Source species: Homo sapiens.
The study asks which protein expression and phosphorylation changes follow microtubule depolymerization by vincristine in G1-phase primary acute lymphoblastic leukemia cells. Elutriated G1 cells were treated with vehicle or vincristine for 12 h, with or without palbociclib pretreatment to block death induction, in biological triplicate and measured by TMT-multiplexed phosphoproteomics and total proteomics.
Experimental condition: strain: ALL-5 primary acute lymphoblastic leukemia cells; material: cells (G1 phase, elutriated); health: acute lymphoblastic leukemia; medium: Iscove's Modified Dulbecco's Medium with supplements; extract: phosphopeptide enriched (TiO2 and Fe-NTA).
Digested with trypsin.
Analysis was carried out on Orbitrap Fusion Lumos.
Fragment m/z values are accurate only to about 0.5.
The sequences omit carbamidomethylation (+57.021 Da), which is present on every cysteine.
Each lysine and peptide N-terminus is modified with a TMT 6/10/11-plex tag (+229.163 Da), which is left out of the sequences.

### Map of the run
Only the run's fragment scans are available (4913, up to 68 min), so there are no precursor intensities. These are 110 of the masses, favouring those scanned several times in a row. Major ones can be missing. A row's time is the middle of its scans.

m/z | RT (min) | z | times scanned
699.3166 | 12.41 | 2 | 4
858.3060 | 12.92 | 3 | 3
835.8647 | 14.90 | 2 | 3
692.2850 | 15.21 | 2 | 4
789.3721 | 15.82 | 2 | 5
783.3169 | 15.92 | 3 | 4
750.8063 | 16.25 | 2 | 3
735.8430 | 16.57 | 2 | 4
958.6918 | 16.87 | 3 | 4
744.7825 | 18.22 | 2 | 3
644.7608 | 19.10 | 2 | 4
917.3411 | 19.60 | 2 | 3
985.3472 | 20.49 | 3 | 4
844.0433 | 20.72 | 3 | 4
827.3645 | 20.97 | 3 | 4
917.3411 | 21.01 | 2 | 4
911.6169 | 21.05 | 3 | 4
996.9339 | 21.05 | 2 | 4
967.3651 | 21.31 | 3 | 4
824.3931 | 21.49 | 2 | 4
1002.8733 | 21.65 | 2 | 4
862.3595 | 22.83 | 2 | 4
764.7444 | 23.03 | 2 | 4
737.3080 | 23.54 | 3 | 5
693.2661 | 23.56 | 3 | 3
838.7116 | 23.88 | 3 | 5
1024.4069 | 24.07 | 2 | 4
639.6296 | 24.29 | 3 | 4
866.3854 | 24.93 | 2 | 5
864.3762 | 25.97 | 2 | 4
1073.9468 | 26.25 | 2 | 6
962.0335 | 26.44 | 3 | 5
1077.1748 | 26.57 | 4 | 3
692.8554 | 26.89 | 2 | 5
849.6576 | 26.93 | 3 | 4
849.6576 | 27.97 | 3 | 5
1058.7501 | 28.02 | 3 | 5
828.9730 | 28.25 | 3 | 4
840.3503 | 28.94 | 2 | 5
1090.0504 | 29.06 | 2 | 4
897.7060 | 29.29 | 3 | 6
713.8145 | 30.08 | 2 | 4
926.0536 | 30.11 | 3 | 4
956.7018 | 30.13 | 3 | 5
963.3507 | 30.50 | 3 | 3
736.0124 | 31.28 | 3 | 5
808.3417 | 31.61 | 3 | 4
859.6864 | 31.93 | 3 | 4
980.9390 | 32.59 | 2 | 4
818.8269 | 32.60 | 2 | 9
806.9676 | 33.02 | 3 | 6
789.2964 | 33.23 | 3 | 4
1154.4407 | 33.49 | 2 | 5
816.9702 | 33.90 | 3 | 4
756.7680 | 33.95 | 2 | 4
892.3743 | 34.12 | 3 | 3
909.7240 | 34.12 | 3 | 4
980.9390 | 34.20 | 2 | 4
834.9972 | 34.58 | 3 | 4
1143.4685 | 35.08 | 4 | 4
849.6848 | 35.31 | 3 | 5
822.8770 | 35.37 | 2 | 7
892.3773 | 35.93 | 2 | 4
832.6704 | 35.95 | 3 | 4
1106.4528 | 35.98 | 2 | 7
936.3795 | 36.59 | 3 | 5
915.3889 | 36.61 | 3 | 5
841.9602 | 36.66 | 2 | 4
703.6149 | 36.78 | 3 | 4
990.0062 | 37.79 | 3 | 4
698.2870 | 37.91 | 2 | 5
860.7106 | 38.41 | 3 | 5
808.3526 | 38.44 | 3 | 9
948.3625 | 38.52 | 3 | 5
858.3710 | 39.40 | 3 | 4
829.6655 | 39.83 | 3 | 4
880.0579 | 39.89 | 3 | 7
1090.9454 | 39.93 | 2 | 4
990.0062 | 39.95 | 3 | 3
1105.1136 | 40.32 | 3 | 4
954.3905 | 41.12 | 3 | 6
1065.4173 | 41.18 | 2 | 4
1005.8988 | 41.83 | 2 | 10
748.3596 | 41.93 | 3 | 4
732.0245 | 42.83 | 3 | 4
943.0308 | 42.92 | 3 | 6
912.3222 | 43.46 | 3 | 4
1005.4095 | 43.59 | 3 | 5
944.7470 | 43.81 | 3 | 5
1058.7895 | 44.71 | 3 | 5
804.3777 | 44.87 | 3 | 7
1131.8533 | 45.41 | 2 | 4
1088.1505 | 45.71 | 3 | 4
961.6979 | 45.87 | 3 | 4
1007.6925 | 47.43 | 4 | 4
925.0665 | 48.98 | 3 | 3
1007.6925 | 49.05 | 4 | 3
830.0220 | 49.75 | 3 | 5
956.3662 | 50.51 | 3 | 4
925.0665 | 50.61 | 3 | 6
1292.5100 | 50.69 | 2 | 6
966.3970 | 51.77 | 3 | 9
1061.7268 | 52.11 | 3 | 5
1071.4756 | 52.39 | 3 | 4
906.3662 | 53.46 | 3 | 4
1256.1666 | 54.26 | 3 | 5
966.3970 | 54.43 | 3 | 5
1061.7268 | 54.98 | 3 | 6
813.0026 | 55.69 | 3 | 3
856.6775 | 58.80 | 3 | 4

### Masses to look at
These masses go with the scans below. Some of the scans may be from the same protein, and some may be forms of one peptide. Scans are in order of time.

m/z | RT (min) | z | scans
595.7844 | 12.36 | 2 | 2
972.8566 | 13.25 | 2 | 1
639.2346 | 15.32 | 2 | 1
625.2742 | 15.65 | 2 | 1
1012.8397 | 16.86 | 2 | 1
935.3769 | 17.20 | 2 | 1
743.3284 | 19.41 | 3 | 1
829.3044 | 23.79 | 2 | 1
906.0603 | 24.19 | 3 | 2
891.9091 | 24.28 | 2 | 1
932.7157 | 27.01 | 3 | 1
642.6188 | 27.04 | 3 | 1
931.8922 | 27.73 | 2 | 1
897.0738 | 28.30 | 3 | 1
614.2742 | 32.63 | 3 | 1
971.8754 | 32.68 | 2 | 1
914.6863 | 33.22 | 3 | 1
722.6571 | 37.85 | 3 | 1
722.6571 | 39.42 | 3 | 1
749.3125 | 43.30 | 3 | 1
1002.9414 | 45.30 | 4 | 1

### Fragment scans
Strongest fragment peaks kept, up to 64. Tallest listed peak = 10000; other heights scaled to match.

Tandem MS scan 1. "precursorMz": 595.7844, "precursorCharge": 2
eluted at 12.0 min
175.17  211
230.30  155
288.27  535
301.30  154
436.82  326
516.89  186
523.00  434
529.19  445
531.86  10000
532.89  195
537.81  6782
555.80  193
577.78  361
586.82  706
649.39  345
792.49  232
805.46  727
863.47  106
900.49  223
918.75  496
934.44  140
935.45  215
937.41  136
Top candidate: ASSSSSS[Phospho]IR
Chance of being right: 50%
Runners-up: ASSSSS[Phospho]SIR - 25%; ASS[Phospho]SSSSIR - 5%
Protein: Pro-interleukin-16 (IL16, Q14005), if the peptide is right
Fragment ions under the best match:
| m/z | ion |
|---|---|
| 175.17 | y1 |
| 288.27 | y2 |
| 301.30 | b1 |
| 436.82 | y8-H2O(2+) |
| 586.82 | prec-H2O(2+) |
| 649.39 | b5 |
| 792.49 | y8-H3PO4 |
| 805.46 | b7-H3PO4 |
| 918.75 | b8-H3PO4 |

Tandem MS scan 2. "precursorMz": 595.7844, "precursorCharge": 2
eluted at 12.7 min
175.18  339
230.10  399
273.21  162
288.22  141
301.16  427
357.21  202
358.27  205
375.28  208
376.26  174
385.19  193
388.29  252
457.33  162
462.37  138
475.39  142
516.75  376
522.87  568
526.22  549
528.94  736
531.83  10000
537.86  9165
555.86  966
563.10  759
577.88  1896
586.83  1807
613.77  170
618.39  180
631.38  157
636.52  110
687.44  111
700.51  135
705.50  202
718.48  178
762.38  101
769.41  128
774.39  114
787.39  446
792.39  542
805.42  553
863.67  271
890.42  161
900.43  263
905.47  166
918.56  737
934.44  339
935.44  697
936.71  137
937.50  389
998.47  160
Top candidate: ASS[Phospho]SSSSIR
Chance of being right: 45%
Runners-up: ASSS[Phospho]SSSIR - 30%; ASSSS[Phospho]SSIR - 20%
Protein: Pro-interleukin-16 (IL16, Q14005)
Fragment ions under the best match:
| m/z | ion |
|---|---|
| 175.18 | y1 |
| 301.16 | b1 |
| 357.21 | y3-H2O |
| 358.27 | y3-NH3 |
| 375.28 | y3 |
| 388.29 | b2 |
| 457.33 | b3-H3PO4 |
| 586.83 | prec-H2O(2+) |
| 631.38 | b5-H3PO4 |
| 705.50 | y7-H3PO4 |
| 718.48 | b6-H3PO4 |
| 792.39 | y8-H3PO4 |
| 805.42 | b7-H3PO4 |
| 918.56 | b8-H3PO4 |

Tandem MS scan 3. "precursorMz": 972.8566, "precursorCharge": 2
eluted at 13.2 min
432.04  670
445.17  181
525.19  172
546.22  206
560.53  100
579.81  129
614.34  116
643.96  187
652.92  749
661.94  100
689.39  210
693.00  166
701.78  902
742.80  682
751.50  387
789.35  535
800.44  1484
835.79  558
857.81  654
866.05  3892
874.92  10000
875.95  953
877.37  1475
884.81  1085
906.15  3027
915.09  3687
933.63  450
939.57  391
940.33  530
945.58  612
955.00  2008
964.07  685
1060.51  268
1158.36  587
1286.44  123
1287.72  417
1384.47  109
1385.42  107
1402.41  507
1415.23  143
Top candidate: SDNSRS[Phospho]SDEDS[Phospho]QATG
Chance of being right: 45%
Runners-up: SDNSRSS[Phospho]DEDS[Phospho]QATG - 40%; SDNS[Phospho]RSSDEDS[Phospho]QATG - 10%
Protein: Solute carrier family 23 member 2 (SLC23A2, Q9UGH3)
Fragment ions under the best match:
| m/z | ion |
|---|---|
| 432.04 | b2 |
| 445.17 | y5-H3PO4 |
| 546.22 | b3 |
| 652.92 | b10-H3PO4(2+) |
| 689.39 | y7-H3PO4 |
| 701.78 | b10(2+) |
| 789.35 | b5 |
| 800.44 | b12-H3PO4(2+) |
| 835.79 | b13-H3PO4(2+) |
| 884.81 | b13(2+) |
| 1060.51 | b8-H3PO4 |
| 1158.36 | b8 |
| 1384.47 | b10-H2O |
| 1402.41 | b10 |

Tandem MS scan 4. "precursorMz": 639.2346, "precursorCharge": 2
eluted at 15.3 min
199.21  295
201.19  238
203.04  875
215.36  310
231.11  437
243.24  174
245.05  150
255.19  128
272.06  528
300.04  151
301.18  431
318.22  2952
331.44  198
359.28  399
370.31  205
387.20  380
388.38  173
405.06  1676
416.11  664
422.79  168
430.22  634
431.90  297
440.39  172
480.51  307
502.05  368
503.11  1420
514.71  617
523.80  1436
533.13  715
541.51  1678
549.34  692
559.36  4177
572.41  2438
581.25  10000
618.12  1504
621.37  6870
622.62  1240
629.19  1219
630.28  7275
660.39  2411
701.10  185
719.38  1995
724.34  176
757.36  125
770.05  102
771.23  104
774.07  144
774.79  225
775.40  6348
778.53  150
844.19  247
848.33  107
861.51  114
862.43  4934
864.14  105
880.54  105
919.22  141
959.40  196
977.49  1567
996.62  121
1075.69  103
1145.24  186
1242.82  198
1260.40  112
Top candidate: EAETDSDS[Phospho]D
Chance of being right: 99%
Protein: U5 small nuclear ribonucleoprotein 200 kDa helicase (SNRNP200, O75643)
Fragment ions:
| m/z | ion |
|---|---|
| 203.04 | y2-H3PO4 |
| 301.18 | y2 |
| 318.22 | y3-H3PO4 |
| 359.28 | b1 |
| 405.06 | y4-H3PO4 |
| 416.11 | y3 |
| 430.22 | b2 |
| 503.11 | y4 |
| 559.36 | b3 |
| 618.12 | y5 |
| 621.37 | y6-H3PO4 |
| 630.28 | prec-H2O(2+) |
| 660.39 | b4 |
| 719.38 | y6 |
| 775.40 | b5 |
| 862.43 | b6 |
| 977.49 | b7 |

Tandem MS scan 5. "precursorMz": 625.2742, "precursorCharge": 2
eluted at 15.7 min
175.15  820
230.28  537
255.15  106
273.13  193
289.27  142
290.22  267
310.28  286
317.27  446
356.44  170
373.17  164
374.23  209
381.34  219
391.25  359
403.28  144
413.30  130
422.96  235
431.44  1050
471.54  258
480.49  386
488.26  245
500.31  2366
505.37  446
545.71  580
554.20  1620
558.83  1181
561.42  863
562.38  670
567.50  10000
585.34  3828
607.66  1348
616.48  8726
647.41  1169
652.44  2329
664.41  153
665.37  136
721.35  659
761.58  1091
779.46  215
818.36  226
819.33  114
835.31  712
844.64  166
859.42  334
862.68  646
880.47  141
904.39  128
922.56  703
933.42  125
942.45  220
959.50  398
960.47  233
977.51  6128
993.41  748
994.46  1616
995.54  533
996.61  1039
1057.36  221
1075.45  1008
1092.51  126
Top candidate: SNS[Phospho]FNTDR
Chance of being right: 99%
Protein: Protein TASOR (TASOR, Q9UK61)
Fragment ions:
| m/z | ion |
|---|---|
| 175.15 | y1 |
| 290.22 | y2 |
| 317.27 | b1 |
| 374.23 | y3-NH3 |
| 391.25 | y3 |
| 431.44 | b2 |
| 488.26 | y4-NH3 |
| 500.31 | b3-H3PO4 |
| 505.37 | y4 |
| 616.48 | prec-H2O(2+) |
| 647.41 | b4-H3PO4 |
| 652.44 | y5 |
| 721.35 | y6-H3PO4 |
| 761.58 | b5-H3PO4 |
| 835.31 | y7-H3PO4 |
| 859.42 | b5 |
| 862.68 | b6-H3PO4 |
| 942.45 | b6-H2O |
| 977.51 | b7-H3PO4 |
| 1057.36 | b7-H2O |
| 1075.45 | b7 |

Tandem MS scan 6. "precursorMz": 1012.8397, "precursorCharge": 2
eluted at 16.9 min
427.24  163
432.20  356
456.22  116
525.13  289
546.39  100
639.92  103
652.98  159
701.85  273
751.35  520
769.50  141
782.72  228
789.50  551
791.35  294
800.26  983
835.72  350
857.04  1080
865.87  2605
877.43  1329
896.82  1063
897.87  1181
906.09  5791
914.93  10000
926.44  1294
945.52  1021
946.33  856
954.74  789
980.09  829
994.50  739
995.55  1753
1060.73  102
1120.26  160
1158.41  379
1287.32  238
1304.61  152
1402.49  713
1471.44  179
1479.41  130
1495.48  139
Top candidate: SDNSRS[Phospho]SDEDS[Phospho]QAT[Phospho]G
Chance of being right: 50%
Runners-up: SDNSRSS[Phospho]DEDS[Phospho]QAT[Phospho]G - 35%; SDNS[Phospho]RSSDEDS[Phospho]QAT[Phospho]G - 10%
Protein: Solute carrier family 23 member 2 (SLC23A2, Q9UGH3)
Fragment ions under the best match:
| m/z | ion |
|---|---|
| 432.20 | b2 |
| 525.13 | y5-H3PO4 |
| 701.85 | b10(2+) |
| 789.50 | b5 |
| 800.26 | b12-H3PO4(2+) |
| 835.72 | b13-H3PO4(2+) |
| 926.44 | b14-H3PO4(2+) |
| 945.52 | b7-H3PO4 |
| 1158.41 | b8 |
| 1304.61 | b10-H3PO4 |
| 1402.49 | b10 |
| 1471.44 | b11-H3PO4 |
| 1495.48 | y13-H3PO4 |

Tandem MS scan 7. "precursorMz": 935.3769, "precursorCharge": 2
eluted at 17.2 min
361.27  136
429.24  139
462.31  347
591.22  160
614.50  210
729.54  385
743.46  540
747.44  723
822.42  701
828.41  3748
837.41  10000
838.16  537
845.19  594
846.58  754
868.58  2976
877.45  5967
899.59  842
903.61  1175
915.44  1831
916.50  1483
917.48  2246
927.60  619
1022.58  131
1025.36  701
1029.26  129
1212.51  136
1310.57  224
Top candidate: AQGQES[Phospho]DSS[Phospho]ETSVR
Chance of being right: 55%
Runners-up: AQGQES[Phospho]DS[Phospho]SETSVR - 40%
Protein: Histone-lysine N-methyltransferase 2A (KMT2A, Q03164)
Fragment ions under the best match:
| m/z | ion |
|---|---|
| 361.27 | y3 |
| 429.24 | b2 |
| 462.31 | y4 |
| 591.22 | y5 |
| 614.50 | b4 |
| 743.46 | b5 |
| 747.44 | y7-H3PO4 |
| 828.41 | y7-NH3 |
| 845.19 | y7 |
| 927.60 | b7-H3PO4 |
| 1025.36 | b7 |
| 1029.26 | y9-H3PO4 |
| 1310.57 | b10-H3PO4 |

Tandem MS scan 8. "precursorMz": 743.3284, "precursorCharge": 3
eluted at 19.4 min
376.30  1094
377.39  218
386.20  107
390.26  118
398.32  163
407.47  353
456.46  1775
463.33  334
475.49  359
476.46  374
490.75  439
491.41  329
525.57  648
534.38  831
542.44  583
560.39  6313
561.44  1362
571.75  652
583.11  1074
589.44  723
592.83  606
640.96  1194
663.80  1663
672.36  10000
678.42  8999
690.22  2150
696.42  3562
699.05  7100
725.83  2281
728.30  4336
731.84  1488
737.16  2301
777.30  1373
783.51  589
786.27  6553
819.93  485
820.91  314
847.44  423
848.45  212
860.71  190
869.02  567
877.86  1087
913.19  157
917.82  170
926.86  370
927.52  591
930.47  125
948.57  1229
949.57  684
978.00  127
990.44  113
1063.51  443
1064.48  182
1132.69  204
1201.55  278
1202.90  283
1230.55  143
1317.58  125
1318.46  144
Top candidate: CTS[Phospho]PRS[Phospho]SDTEENVK
Chance of being right: 70%
Runners-up: CTS[Phospho]PRSS[Phospho]DTEENVK - 25%
Protein: Myc proto-oncogene protein (MYC, P01106)
Fragment ions under the best match:
| m/z | ion |
|---|---|
| 376.30 | y1 |
| 377.39 | y1 13C |
| 390.26 | b1 |
| 407.47 | b5-H3PO4(2+) |
| 456.46 | b5(2+) |
| 463.33 | a2 |
| 475.49 | y2 |
| 490.75 | b6-H3PO4(2+) |
| 491.41 | b2 |
| 534.38 | b7-H3PO4(2+) |
| 560.39 | b3-H3PO4 |
| 561.44 | b3-H3PO4 13C |
| 583.11 | b7(2+) |
| 589.44 | y3 |
| 640.96 | b8(2+) |
| 777.30 | y11-H2O(2+) or y11-NH3(2+) |
| 786.27 | y11(2+) |
| 847.44 | y5 |
| 848.45 | y5 13C |
| 926.86 | b13(2+) |
| 948.57 | y6 |
| 949.57 | y6 13C |
| 1063.51 | y7 |
| 1064.48 | y7 13C |
| 1132.69 | y8-H2O |
| 1317.58 | y9 |

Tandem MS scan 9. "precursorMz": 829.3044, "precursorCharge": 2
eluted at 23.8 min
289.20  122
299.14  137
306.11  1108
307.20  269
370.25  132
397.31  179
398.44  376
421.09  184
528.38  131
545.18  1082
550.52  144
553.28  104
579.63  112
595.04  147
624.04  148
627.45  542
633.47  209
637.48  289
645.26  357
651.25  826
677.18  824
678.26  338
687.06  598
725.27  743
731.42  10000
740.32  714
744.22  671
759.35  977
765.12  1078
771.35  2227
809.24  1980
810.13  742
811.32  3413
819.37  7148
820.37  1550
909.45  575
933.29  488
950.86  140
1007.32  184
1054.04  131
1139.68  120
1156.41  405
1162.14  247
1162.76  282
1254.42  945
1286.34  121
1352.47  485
Top candidate: S[Phospho]VGGDS[Phospho]DTEDMR
Chance of being right: 98%
Protein: Protein TASOR (TASOR, Q9UK61)
Fragment ions:
| m/z | ion |
|---|---|
| 306.11 | y2 |
| 553.28 | b3 |
| 627.45 | b5-H3PO4 |
| 651.25 | y5 |
| 725.27 | b5 |
| 909.45 | b7-H3PO4 |
| 933.29 | y7 |
| 1254.42 | b10-H3PO4 |
| 1352.47 | b10 |

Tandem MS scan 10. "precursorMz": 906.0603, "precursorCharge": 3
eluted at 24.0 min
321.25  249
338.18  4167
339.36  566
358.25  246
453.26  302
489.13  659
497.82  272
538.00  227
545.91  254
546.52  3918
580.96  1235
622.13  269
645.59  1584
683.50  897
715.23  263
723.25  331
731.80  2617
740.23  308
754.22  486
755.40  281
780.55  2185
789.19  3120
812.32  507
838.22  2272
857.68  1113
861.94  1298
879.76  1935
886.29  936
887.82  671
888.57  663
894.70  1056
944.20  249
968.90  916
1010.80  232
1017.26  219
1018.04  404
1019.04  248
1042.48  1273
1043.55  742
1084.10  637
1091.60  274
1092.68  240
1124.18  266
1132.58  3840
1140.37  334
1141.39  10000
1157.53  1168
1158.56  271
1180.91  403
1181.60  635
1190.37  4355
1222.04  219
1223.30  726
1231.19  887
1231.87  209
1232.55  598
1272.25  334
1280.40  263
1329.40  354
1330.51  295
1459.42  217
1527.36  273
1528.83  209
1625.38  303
Top candidate: QKFNDS[Phospho]EGDDTEETEDYR
Chance of being right: 99%
Protein: Bcl-2-associated transcription factor 1 (BCLAF1, Q9NYF8)
Fragment ions:
| m/z | ion |
|---|---|
| 321.25 | y2-NH3 |
| 338.18 | y2 |
| 358.25 | b1 |
| 453.26 | y3 |
| 546.52 | b5(2+) |
| 580.96 | b6-H3PO4(2+) |
| 645.59 | b7-H3PO4(2+) |
| 683.50 | y5 |
| 731.80 | b9-H3PO4(2+) |
| 780.55 | b9(2+) |
| 789.19 | b10-H3PO4(2+) |
| 812.32 | y6 |
| 838.22 | b10(2+) |
| 861.94 | y14-H2O(2+) |
| 968.90 | b13-H3PO4(2+) |
| 1042.48 | y8 |
| 1043.55 | y8 13C |
| 1091.60 | b5 |
| 1092.68 | b5 13C |
| 1132.58 | b15(2+) |
| 1141.39 | b16-H3PO4(2+) |
| 1157.53 | y9 |
| 1158.56 | y9 13C |
| 1190.37 | b16(2+) |
| 1329.40 | y11 |
| 1330.51 | y11 13C |

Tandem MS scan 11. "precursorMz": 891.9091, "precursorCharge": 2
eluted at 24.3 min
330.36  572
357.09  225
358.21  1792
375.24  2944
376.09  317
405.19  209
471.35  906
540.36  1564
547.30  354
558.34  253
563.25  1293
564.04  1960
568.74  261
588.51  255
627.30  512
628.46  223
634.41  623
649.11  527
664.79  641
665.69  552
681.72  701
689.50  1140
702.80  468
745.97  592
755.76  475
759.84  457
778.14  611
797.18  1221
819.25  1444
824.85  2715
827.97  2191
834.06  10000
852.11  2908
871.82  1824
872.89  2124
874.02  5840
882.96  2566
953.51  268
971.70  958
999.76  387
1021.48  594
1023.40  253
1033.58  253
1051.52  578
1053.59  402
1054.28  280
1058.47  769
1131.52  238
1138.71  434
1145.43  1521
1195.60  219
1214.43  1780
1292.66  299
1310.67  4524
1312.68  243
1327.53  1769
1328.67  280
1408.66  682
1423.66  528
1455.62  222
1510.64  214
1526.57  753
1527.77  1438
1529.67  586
Top candidate: QLS[Phospho]SSSSYSGDISR
Chance of being right: 45%
Runners-up: QLSS[Phospho]SSSYSGDISR - 35%; QLSSS[Phospho]SSYSGDISR - 10%
Protein: Multidrug resistance-associated protein 1 (ABCC1, P33527)
Fragment ions under the best match:
| m/z | ion |
|---|---|
| 330.36 | a1 |
| 358.21 | b1 |
| 375.24 | y3 |
| 376.09 | y3 13C |
| 471.35 | b2 |
| 540.36 | b3-H3PO4 |
| 547.30 | y5 |
| 627.30 | b4-H3PO4 |
| 628.46 | b4-H3PO4 13C |
| 634.41 | y6 |
| 797.18 | y7 |
| 882.96 | prec-H2O(2+) |
| 953.51 | y9-H2O |
| 1051.52 | b8-H3PO4 |
| 1058.47 | y10 |
| 1131.52 | b8-H2O |
| 1145.43 | y11 |
| 1195.60 | b10-H3PO4 |
| 1214.43 | y12-H3PO4 |
| 1310.67 | b11-H3PO4 |
| 1327.53 | y13-H3PO4 |
| 1328.67 | y13-H3PO4 13C |
| 1408.66 | b11 |
| 1423.66 | b12-H3PO4 |
| 1510.64 | b13-H3PO4 |

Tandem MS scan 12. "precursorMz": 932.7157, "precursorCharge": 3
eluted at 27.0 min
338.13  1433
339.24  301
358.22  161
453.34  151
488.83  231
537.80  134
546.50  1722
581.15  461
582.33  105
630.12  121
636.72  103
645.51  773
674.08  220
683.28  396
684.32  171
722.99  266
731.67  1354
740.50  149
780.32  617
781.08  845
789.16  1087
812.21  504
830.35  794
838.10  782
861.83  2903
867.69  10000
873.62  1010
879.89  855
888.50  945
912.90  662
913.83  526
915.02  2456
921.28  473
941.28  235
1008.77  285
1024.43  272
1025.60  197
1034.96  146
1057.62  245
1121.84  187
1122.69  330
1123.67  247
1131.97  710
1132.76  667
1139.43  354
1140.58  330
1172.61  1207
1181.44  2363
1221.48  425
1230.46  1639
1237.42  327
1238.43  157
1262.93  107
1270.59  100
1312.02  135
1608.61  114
Relative to scan 10, this peptide measures about 79.97 Da heavier. Recurring here: that scan's b1, b5(2+), b9(2+), b10(2+), y2, y5 and y6. Shifted by that mass, divided by the ion's charge: scan 10's b15(2+) to 1172.61, b16(2+) to 1230.46, y9 to 1237.42.
Top candidate: QKFNDS[Phospho]EGDDT[Phospho]EETEDYR
Chance of being right: 98%
Protein: Bcl-2-associated transcription factor 1 (BCLAF1, Q9NYF8)
Fragment ions:
| m/z | ion |
|---|---|
| 338.13 | y2 |
| 358.22 | b1 |
| 488.83 | b4(2+) |
| 546.50 | b5(2+) |
| 581.15 | b6-H3PO4(2+) |
| 645.51 | b7-H3PO4(2+) |
| 674.08 | b8-H3PO4(2+) |
| 683.28 | y5 |
| 684.32 | y5 13C |
| 722.99 | b8(2+) |
| 731.67 | b9-H3PO4(2+) |
| 780.32 | b9(2+) |
| 789.16 | b10-H3PO4(2+) |
| 812.21 | y6 |
| 838.10 | b10(2+) |
| 861.83 | y14-H3PO4(2+) |
| 879.89 | b11-H3PO4(2+) |
| 941.28 | y7 |
| 1008.77 | b13-H3PO4(2+) |
| 1024.43 | y8-H3PO4 |
| 1025.60 | y8-H3PO4 13C |
| 1057.62 | b13(2+) |
| 1139.43 | y9-H3PO4 |
| 1172.61 | b15(2+) |
| 1181.44 | b16-H3PO4(2+) |
| 1230.46 | b16(2+) |
| 1237.42 | y9 |
| 1238.43 | y9 13C |

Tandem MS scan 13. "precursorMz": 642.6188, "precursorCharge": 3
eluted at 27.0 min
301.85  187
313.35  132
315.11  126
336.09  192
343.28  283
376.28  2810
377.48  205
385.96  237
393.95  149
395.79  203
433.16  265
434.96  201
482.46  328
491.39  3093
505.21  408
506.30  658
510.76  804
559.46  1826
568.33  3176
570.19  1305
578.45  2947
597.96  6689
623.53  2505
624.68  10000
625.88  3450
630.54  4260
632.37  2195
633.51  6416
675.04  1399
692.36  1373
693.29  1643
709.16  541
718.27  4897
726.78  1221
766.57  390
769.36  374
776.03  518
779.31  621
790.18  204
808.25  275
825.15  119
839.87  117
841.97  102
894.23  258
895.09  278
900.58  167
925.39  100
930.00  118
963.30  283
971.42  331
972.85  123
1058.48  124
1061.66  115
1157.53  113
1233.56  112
Top candidate: LYADSDS[Phospho]GDDSDK
Chance of being right: 85%
Runners-up: LYADS[Phospho]DSGDDSDK - 10%
Protein: Kinesin-like protein KIF1C (KIF1C, O43896)
Fragment ions under the best match:
| m/z | ion |
|---|---|
| 343.28 | b1 |
| 376.28 | y1 |
| 433.16 | y6(2+) |
| 482.46 | b7-H3PO4(2+) |
| 491.39 | y2 |
| 506.30 | b2 |
| 510.76 | b8-H3PO4(2+) |
| 559.46 | b3-H2O or b8(2+) |
| 568.33 | b9-H3PO4(2+) |
| 578.45 | y3 |
| 675.04 | b10(2+) |
| 692.36 | b4 |
| 693.29 | y4 |
| 709.16 | b11-H2O(2+) |
| 718.27 | b11(2+) |
| 726.78 | b12-H3PO4(2+) |
| 776.03 | b12(2+) |
| 779.31 | b5 |
| 808.25 | y5 |
| 894.23 | b6 |
| 963.30 | b7-H3PO4 |
| 1233.56 | b9 |

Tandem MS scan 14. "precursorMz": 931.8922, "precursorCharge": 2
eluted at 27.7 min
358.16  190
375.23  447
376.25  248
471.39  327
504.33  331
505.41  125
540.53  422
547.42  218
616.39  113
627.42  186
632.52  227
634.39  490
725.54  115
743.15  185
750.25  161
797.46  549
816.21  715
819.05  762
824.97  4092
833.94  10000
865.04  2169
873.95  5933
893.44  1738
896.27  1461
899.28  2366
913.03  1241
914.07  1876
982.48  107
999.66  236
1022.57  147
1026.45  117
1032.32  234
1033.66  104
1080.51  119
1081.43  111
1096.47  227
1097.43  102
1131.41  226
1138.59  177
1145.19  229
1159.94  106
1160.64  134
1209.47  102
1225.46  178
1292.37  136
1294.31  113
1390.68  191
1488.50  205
Top candidate: QLS[Phospho]SSSS[Phospho]YSGDISR
Chance of being right: 45%
Runners-up: QLS[Phospho]SSS[Phospho]SYSGDISR - 20%; QLS[Phospho]SS[Phospho]SSYSGDISR - 15%
Protein: Multidrug resistance-associated protein 1 (ABCC1, P33527), if the peptide is right
Fragment ions under the best match:
| m/z | ion |
|---|---|
| 375.23 | y3 |
| 471.39 | b2 |
| 540.53 | b3-H3PO4 |
| 547.42 | y5 |
| 627.42 | b4-H3PO4 |
| 634.39 | y6 |
| 797.46 | y7 |
| 899.28 | b6 |
| 1131.41 | b8-H3PO4 |
| 1390.68 | b11-H3PO4 |

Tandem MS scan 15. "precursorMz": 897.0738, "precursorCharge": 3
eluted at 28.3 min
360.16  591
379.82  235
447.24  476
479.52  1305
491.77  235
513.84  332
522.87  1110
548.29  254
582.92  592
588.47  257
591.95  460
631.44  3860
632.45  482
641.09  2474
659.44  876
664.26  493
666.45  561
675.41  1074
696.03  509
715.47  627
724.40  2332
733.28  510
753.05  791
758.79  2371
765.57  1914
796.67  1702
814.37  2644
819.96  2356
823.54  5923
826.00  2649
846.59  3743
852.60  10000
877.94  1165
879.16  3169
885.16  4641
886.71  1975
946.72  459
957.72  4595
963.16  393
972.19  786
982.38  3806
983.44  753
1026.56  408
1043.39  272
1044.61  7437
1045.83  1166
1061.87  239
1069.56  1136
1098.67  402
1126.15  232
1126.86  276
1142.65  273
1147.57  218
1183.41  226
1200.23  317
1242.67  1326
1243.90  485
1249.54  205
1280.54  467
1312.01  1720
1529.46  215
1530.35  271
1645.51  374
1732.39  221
Top candidate: ALSSAVQASPTS[Phospho]PGGSPSS[Phospho]PSSGQR
Chance of being right: 85%
Runners-up: ALSSAVQASPTS[Phospho]PGGSPS[Phospho]SPSSGQR - 10%
Protein: Histone-lysine N-methyltransferase 2A (KMT2A, Q03164)
Fragment ions under the best match:
| m/z | ion |
|---|---|
| 360.16 | y3 |
| 447.24 | y4 |
| 479.52 | b8(2+) |
| 491.77 | y9(2+) |
| 522.87 | b9(2+) |
| 588.47 | b4 |
| 591.95 | y13-H3PO4(2+) |
| 631.44 | y6 |
| 632.45 | y6 13C |
| 641.09 | y13(2+) |
| 659.44 | b5 |
| 675.41 | y14-H3PO4(2+) |
| 715.47 | y14-H2O(2+) |
| 724.40 | y14(2+) |
| 758.79 | b6 |
| 814.37 | y16-H2O(2+) |
| 823.54 | y16(2+) |
| 885.16 | y8 |
| 886.71 | b7 |
| 946.72 | b18(2+) |
| 957.72 | b8 |
| 982.38 | y9 |
| 983.44 | y9 13C |
| 1044.61 | b9 |
| 1069.56 | y10 |
| 1183.41 | y12 |
| 1242.67 | b11 |
| 1280.54 | y13 |
| 1312.01 | b12-H3PO4 |

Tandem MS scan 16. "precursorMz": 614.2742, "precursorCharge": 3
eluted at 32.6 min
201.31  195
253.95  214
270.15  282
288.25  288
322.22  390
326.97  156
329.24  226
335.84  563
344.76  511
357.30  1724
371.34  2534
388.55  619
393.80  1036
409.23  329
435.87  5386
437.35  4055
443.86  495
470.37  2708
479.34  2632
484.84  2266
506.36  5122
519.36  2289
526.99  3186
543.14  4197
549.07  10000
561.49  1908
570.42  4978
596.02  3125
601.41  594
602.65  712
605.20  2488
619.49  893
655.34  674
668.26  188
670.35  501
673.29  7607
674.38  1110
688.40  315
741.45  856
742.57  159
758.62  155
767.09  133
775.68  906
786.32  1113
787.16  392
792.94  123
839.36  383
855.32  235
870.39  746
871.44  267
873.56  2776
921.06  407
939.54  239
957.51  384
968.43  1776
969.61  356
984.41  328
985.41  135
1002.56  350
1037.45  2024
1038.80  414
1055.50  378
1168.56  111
Top candidate: VSQGS[Phospho]AESLS[Phospho]PSFR
Chance of being right: 55%
Runners-up: VS[Phospho]QGSAESLS[Phospho]PSFR - 45%
Protein: Inactive tyrosine-protein kinase PRAG1 (PRAG1, Q86YV5)
Fragment ions under the best match:
| m/z | ion |
|---|---|
| 288.25 | y5-H3PO4(2+) |
| 322.22 | y2 |
| 329.24 | b1 |
| 344.76 | y6-H3PO4(2+) |
| 371.34 | b6-H3PO4(2+) |
| 393.80 | y6(2+) |
| 409.23 | y3 |
| 435.87 | b7-H3PO4(2+) |
| 437.35 | y7(2+) |
| 479.34 | b8-H3PO4(2+) |
| 484.84 | b7(2+) |
| 506.36 | y4 |
| 519.36 | b8-H2O(2+) |
| 601.41 | b4 |
| 619.49 | b10-H3PO4(2+) |
| 655.34 | y5-H2O |
| 670.35 | b5-H3PO4 |
| 673.29 | y5 |
| 674.38 | y5 13C |
| 688.40 | y6-H3PO4 |
| 741.45 | b6-H3PO4 |
| 742.57 | b6-H3PO4 13C |
| 786.32 | y6 |
| 787.16 | y6 13C |
| 839.36 | b6 |
| 870.39 | b7-H3PO4 |
| 871.44 | b7-H3PO4 13C |
| 873.56 | y7 |
| 957.51 | b8-H3PO4 |
| 968.43 | b7 |
| 969.61 | b7 13C |
| 984.41 | y8-H2O |
| 985.41 | y8-H2O 13C |
| 1002.56 | y8 |
| 1037.45 | b8-H2O |
| 1055.50 | b8 |
| 1168.56 | b9 |

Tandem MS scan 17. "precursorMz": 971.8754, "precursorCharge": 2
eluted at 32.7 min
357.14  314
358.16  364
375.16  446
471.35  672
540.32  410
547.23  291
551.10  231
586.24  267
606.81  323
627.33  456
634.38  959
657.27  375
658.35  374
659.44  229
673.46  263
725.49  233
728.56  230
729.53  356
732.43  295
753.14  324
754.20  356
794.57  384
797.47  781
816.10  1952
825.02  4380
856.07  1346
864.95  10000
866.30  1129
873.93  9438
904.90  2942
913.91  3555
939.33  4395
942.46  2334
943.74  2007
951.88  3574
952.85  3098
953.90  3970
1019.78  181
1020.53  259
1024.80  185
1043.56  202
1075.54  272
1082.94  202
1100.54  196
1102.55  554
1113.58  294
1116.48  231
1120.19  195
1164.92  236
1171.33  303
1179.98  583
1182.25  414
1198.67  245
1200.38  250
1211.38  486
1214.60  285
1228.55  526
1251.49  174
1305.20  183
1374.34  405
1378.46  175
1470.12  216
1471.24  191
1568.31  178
Top candidate: QLS[Phospho]SSS[Phospho]S[Phospho]YSGDISR
Chance of being right: 25%
Runners-up: QLS[Phospho]SS[Phospho]SS[Phospho]YSGDISR - 25%; QLS[Phospho]SS[Phospho]S[Phospho]SYSGDISR - 15%; QLSS[Phospho]S[Phospho]SS[Phospho]YSGDISR - 5%
Protein: Multidrug resistance-associated protein 1 (ABCC1, P33527), if the peptide is right
Fragment ions under the best match:
| m/z | ion |
|---|---|
| 357.14 | y3-H2O |
| 375.16 | y3 |
| 471.35 | b2 |
| 540.32 | b3-H3PO4 |
| 547.23 | y5 |
| 627.33 | b4-H3PO4 |
| 634.38 | y6 |
| 725.49 | b4 |
| 794.57 | b5-H2O |
| 797.47 | y7 |
| 866.30 | y8-H3PO4 |
| 1200.38 | y10-H2O |
| 1211.38 | b8-H3PO4 |
| 1374.34 | y12-H3PO4 |
| 1378.46 | b9-H2O |

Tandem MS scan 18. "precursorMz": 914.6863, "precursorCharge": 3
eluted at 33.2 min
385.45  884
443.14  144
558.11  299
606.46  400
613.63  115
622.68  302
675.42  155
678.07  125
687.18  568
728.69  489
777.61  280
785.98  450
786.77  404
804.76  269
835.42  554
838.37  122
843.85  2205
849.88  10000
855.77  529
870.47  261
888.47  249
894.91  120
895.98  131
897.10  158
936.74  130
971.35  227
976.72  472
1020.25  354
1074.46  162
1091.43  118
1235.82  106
Top candidate: FNDS[Phospho]EGDDT[Phospho]EETEDYRQFR
Chance of being right: 70%
Runners-up: FNDS[Phospho]EGDDTEET[Phospho]EDYRQFR - 25%
Protein: Bcl-2-associated transcription factor 1 (BCLAF1, Q9NYF8)
Fragment ions under the best match:
| m/z | ion |
|---|---|
| 385.45 | y5(2+) |
| 558.11 | y8(2+) |
| 622.68 | y9(2+) |
| 675.42 | b4-H3PO4 |
| 687.18 | y10(2+) |
| 728.69 | y11-H3PO4(2+) |
| 777.61 | y11(2+) |
| 785.98 | y12-H3PO4(2+) |
| 843.85 | y13-H3PO4(2+) |
| 1074.46 | b7 |

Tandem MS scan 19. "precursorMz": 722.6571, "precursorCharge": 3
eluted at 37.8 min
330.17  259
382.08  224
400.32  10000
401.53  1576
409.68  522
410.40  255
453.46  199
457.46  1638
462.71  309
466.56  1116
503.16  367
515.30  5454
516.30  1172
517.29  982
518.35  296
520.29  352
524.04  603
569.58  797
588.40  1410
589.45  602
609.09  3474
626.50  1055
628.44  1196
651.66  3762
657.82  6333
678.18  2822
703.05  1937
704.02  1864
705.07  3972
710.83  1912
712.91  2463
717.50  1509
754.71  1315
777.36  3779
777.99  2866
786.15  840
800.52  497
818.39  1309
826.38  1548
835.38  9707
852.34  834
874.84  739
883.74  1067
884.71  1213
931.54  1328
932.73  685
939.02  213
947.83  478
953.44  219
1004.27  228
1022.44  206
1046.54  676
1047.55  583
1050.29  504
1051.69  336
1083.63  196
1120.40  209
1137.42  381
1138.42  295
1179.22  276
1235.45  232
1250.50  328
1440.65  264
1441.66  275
Top candidate: SSLAETLDS[Phospho]TGS[Phospho]LDPQR
Chance of being right: 95%
Protein: Solute carrier family 23 member 2 (SLC23A2, Q9UGH3)
Fragment ions:
| m/z | ion |
|---|---|
| 400.32 | y3 |
| 466.56 | b7(2+) |
| 515.30 | y4 |
| 516.30 | y4 13C |
| 524.04 | b8(2+) |
| 569.58 | y10-H3PO4(2+) |
| 588.40 | b4 |
| 589.45 | b4 13C |
| 609.09 | b10-H3PO4(2+) |
| 628.44 | y5 |
| 657.82 | b10(2+) |
| 717.50 | b5 |
| 777.36 | b13-H3PO4(2+) or y6-H2O |
| 800.52 | b6-H2O |
| 818.39 | b6 |
| 826.38 | b13(2+) |
| 835.38 | b14-H3PO4(2+) or y7-NH3 |
| 852.34 | y7 |
| 883.74 | b15-H3PO4(2+) or b14(2+) |
| 931.54 | b7 |
| 953.44 | y8 |
| 1022.44 | y9-H3PO4 |
| 1046.54 | b8 |
| 1120.40 | y9 |
| 1137.42 | y10-H3PO4 |
| 1138.42 | y10-H3PO4 13C |
| 1235.45 | y10 |
| 1250.50 | y11-H3PO4 |
| 1440.65 | b12-H3PO4 |
| 1441.66 | b12-H3PO4 13C |

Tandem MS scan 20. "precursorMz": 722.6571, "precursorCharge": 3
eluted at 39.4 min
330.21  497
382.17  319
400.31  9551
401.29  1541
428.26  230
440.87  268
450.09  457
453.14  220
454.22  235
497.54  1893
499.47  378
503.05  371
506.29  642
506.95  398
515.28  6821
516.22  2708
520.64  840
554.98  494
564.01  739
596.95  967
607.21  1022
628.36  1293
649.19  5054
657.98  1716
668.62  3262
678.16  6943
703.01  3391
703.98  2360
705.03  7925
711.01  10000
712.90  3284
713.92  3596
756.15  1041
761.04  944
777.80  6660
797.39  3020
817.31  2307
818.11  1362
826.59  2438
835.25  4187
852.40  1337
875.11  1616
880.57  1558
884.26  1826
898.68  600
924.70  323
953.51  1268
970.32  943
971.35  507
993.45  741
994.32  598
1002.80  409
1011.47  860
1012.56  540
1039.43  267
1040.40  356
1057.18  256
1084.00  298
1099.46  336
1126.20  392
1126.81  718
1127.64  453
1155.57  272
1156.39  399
Same precursor as scan 19, but 2 min later. A modification may sit on another residue here, which would move the fragments between the two sites. Shared peaks include scan 19's b10(2+), b13(2+), y3, y4, y5, y7 and y8.
Top candidate: SS[Phospho]LAETLDSTGS[Phospho]LDPQR
Chance of being right: 55%
Runners-up: S[Phospho]SLAETLDSTGS[Phospho]LDPQR - 45%
Protein: Solute carrier family 23 member 2 (SLC23A2, Q9UGH3)
Fragment ions under the best match:
| m/z | ion |
|---|---|
| 400.31 | y3 |
| 401.29 | y3 13C |
| 428.26 | y8-H3PO4(2+) |
| 499.47 | b3-H3PO4 |
| 515.28 | y4 |
| 516.22 | y4 13C |
| 520.64 | y9(2+) |
| 554.98 | b8-H2O(2+) |
| 564.01 | b8(2+) |
| 607.21 | b9(2+) |
| 628.36 | y5 |
| 657.98 | b10(2+) |
| 761.04 | b12-H2O(2+) |
| 797.39 | b5 |
| 817.31 | b13-H2O(2+) |
| 826.59 | b13(2+) |
| 835.25 | b14-H3PO4(2+) |
| 852.40 | y7 |
| 875.11 | b14-H2O(2+) |
| 884.26 | b14(2+) |
| 953.51 | y8 |
| 993.45 | b7-H2O |
| 994.32 | b7-H2O 13C |
| 1011.47 | b7 |
| 1012.56 | b7 13C |
| 1040.40 | y9 |
| 1155.57 | y10 |

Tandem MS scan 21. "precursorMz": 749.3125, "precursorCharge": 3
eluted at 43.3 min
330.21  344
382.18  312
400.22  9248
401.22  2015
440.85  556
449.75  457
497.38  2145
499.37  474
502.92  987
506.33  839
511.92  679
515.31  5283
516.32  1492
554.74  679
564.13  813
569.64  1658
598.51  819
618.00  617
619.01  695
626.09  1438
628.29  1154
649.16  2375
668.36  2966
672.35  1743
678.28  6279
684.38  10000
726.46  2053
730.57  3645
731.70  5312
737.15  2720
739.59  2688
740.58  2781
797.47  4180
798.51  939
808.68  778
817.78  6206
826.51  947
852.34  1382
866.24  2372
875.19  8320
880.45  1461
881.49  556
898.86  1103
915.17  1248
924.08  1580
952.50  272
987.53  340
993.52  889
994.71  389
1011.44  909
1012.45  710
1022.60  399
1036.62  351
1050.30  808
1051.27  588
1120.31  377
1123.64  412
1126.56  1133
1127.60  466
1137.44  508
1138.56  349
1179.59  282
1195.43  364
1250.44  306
Relative to scan 19, this peptide measures about 79.97 Da heavier. The peaks in common include that scan's y3, y4, y5, y7 and y9. Moved by the same mass, divided by the ion's charge: scan 19's b4 to 668.36, b5 to 797.47, b7 to 1011.44, b7(2+) to 506.33, b8 to 1126.56.
Top candidate: SS[Phospho]LAETLDS[Phospho]TGS[Phospho]LDPQR
Chance of being right: 50%
Runners-up: S[Phospho]SLAETLDS[Phospho]TGS[Phospho]LDPQR - 35%; SS[Phospho]LAETLDST[Phospho]GS[Phospho]LDPQR - 5%
Protein: Solute carrier family 23 member 2 (SLC23A2, Q9UGH3)
Fragment ions under the best match:
| m/z | ion |
|---|---|
| 382.18 | y3-H2O |
| 400.22 | y3 |
| 401.22 | y3 13C |
| 499.37 | b3-H3PO4 |
| 506.33 | b7(2+) |
| 511.92 | y9-H3PO4(2+) |
| 515.31 | y4 |
| 516.32 | y4 13C |
| 554.74 | b8-H2O(2+) |
| 564.13 | b8(2+) |
| 598.51 | b9-H3PO4(2+) |
| 626.09 | y11-H3PO4(2+) |
| 628.29 | y5 |
| 649.16 | b10-H3PO4(2+) |
| 668.36 | b4 |
| 726.46 | b11(2+) |
| 797.47 | b5 |
| 798.51 | b5 13C |
| 817.78 | b13-H3PO4(2+) |
| 852.34 | y7 |
| 866.24 | b13(2+) |
| 875.19 | b14-H3PO4(2+) |
| 880.45 | b6-H2O |
| 881.49 | b6-H2O 13C |
| 915.17 | b14-H2O(2+) |
| 924.08 | b14(2+) |
| 987.53 | b16-H3PO4(2+) |
| 993.52 | b7-H2O |
| 994.71 | b7-H2O 13C |
| 1011.44 | b7 |
| 1012.45 | b7 13C |
| 1022.60 | y9-H3PO4 |
| 1036.62 | b16(2+) |
| 1120.31 | y9 |
| 1126.56 | b8 |
| 1127.60 | b8 13C |
| 1137.44 | y10-H3PO4 |
| 1138.56 | y10-H3PO4 13C |

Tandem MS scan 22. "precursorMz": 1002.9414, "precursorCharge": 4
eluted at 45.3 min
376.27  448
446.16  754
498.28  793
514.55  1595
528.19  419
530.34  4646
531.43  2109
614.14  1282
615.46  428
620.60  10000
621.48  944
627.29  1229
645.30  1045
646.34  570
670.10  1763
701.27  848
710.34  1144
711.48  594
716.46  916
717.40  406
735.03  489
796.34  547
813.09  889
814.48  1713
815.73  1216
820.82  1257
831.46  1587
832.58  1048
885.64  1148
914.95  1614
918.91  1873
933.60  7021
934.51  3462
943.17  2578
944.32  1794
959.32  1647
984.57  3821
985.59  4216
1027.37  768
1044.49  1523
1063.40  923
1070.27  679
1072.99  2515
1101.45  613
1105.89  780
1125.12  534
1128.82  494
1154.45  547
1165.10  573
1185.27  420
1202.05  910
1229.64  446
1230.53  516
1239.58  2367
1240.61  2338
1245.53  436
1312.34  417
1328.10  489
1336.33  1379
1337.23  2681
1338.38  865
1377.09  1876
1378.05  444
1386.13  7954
Top candidate: TDPASLETGQDSEDDS[Phospho]GEPEDWVPDPVDADPGK
Chance of being right: 55%
Runners-up: TDPASLETGQDS[Phospho]EDDSGEPEDWVPDPVDADPGK - 40%
Protein: Anaphase-promoting complex subunit 2 (ANAPC2, Q9UJX6)
Fragment ions under the best match:
| m/z | ion |
|---|---|
| 376.27 | y1 |
| 446.16 | b2 |
| 514.55 | y8(2+) |
| 530.34 | y3 |
| 531.43 | y3 13C |
| 614.14 | b4 |
| 620.60 | y10(2+) |
| 627.29 | y4-H2O |
| 645.30 | y4 |
| 646.34 | y4 13C |
| 670.10 | y11(2+) |
| 701.27 | b5 |
| 716.46 | y5 |
| 717.40 | y5 13C |
| 796.34 | b6-H2O |
| 814.48 | b6 |
| 831.46 | y6 |
| 832.58 | y6 13C |
| 933.60 | y15(2+) |
| 959.32 | b17-H3PO4(2+) |
| 1027.37 | y8 |
| 1044.49 | b8 |
| 1063.40 | b18-H2O(2+) |
| 1101.45 | b9 |
| 1229.64 | b10 |
| 1239.58 | y10 |
| 1336.33 | b22(2+) or b23-H3PO4(2+) |

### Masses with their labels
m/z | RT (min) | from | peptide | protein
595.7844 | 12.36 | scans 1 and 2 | ASSSSSS[Phospho]IR (uncertain) | IL16, if the peptide is right
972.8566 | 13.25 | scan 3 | SDNSRS[Phospho]SDEDS[Phospho]QATG (site uncertain) | SLC23A2
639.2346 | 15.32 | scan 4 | EAETDSDS[Phospho]D | SNRNP200
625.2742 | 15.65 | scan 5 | SNS[Phospho]FNTDR | TASOR
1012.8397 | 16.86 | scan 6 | SDNSRS[Phospho]SDEDS[Phospho]QAT[Phospho]G (site uncertain) | SLC23A2
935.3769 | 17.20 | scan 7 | AQGQES[Phospho]DSS[Phospho]ETSVR (site uncertain) | KMT2A
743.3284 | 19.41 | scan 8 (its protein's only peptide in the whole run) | CTS[Phospho]PRS[Phospho]SDTEENVK (site uncertain) | MYC (rests on one peptide)
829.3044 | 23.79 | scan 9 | S[Phospho]VGGDS[Phospho]DTEDMR | TASOR
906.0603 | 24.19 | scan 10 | QKFNDS[Phospho]EGDDTEETEDYR | BCLAF1
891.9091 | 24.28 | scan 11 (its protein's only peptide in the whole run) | QLS[Phospho]SSSSYSGDISR (site uncertain) | ABCC1 (rests on one peptide)
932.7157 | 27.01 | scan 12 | QKFNDS[Phospho]EGDDT[Phospho]EETEDYR | BCLAF1
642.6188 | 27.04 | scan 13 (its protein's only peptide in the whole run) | LYADSDS[Phospho]GDDSDK (site uncertain) | KIF1C (rests on one peptide)
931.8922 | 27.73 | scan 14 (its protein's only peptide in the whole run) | QLS[Phospho]SSSS[Phospho]YSGDISR (only a guess) | ABCC1, if the peptide is right (rests on one peptide)
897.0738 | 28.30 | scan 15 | ALSSAVQASPTS[Phospho]PGGSPSS[Phospho]PSSGQR (site uncertain) | KMT2A
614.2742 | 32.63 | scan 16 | VSQGS[Phospho]AESLS[Phospho]PSFR (site uncertain) | PRAG1
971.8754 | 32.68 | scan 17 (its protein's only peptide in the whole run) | QLS[Phospho]SSS[Phospho]S[Phospho]YSGDISR (only a guess) | ABCC1, if the peptide is right (rests on one peptide)
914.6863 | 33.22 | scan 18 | FNDS[Phospho]EGDDT[Phospho]EETEDYRQFR (site uncertain) | BCLAF1
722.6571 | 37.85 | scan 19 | SSLAETLDS[Phospho]TGS[Phospho]LDPQR | SLC23A2
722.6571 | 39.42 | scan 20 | SS[Phospho]LAETLDSTGS[Phospho]LDPQR (site uncertain) | SLC23A2
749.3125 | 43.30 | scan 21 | SS[Phospho]LAETLDS[Phospho]TGS[Phospho]LDPQR (site uncertain) | SLC23A2
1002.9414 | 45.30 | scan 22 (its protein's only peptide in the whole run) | TDPASLETGQDSEDDS[Phospho]GEPEDWVPDPVDADPGK (site uncertain) | ANAPC2 (rests on one peptide)

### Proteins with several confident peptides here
- Scans 3, 6, 19, 20 and 21: 2 peptides of Solute carrier family 23 member 2 (SLC23A2, Q9UGH3). These scans cover residues 70-86 and 636-650 of its 650 residues.
- Scans 5 and 9: 2 peptides of Protein TASOR (TASOR, Q9UK61). These scans cover residues 342-349 and 694-705 of its 1670 residues.
- Scans 7 and 15: 2 peptides of Histone-lysine N-methyltransferase 2A (KMT2A, Q03164). These scans cover residues 1051-1064 and 3500-3524 of its 3969 residues.
- Scans 10, 12 and 18: 2 peptides of Bcl-2-associated transcription factor 1 (BCLAF1, Q9NYF8). These scans cover residues 392-412 of its 920 residues.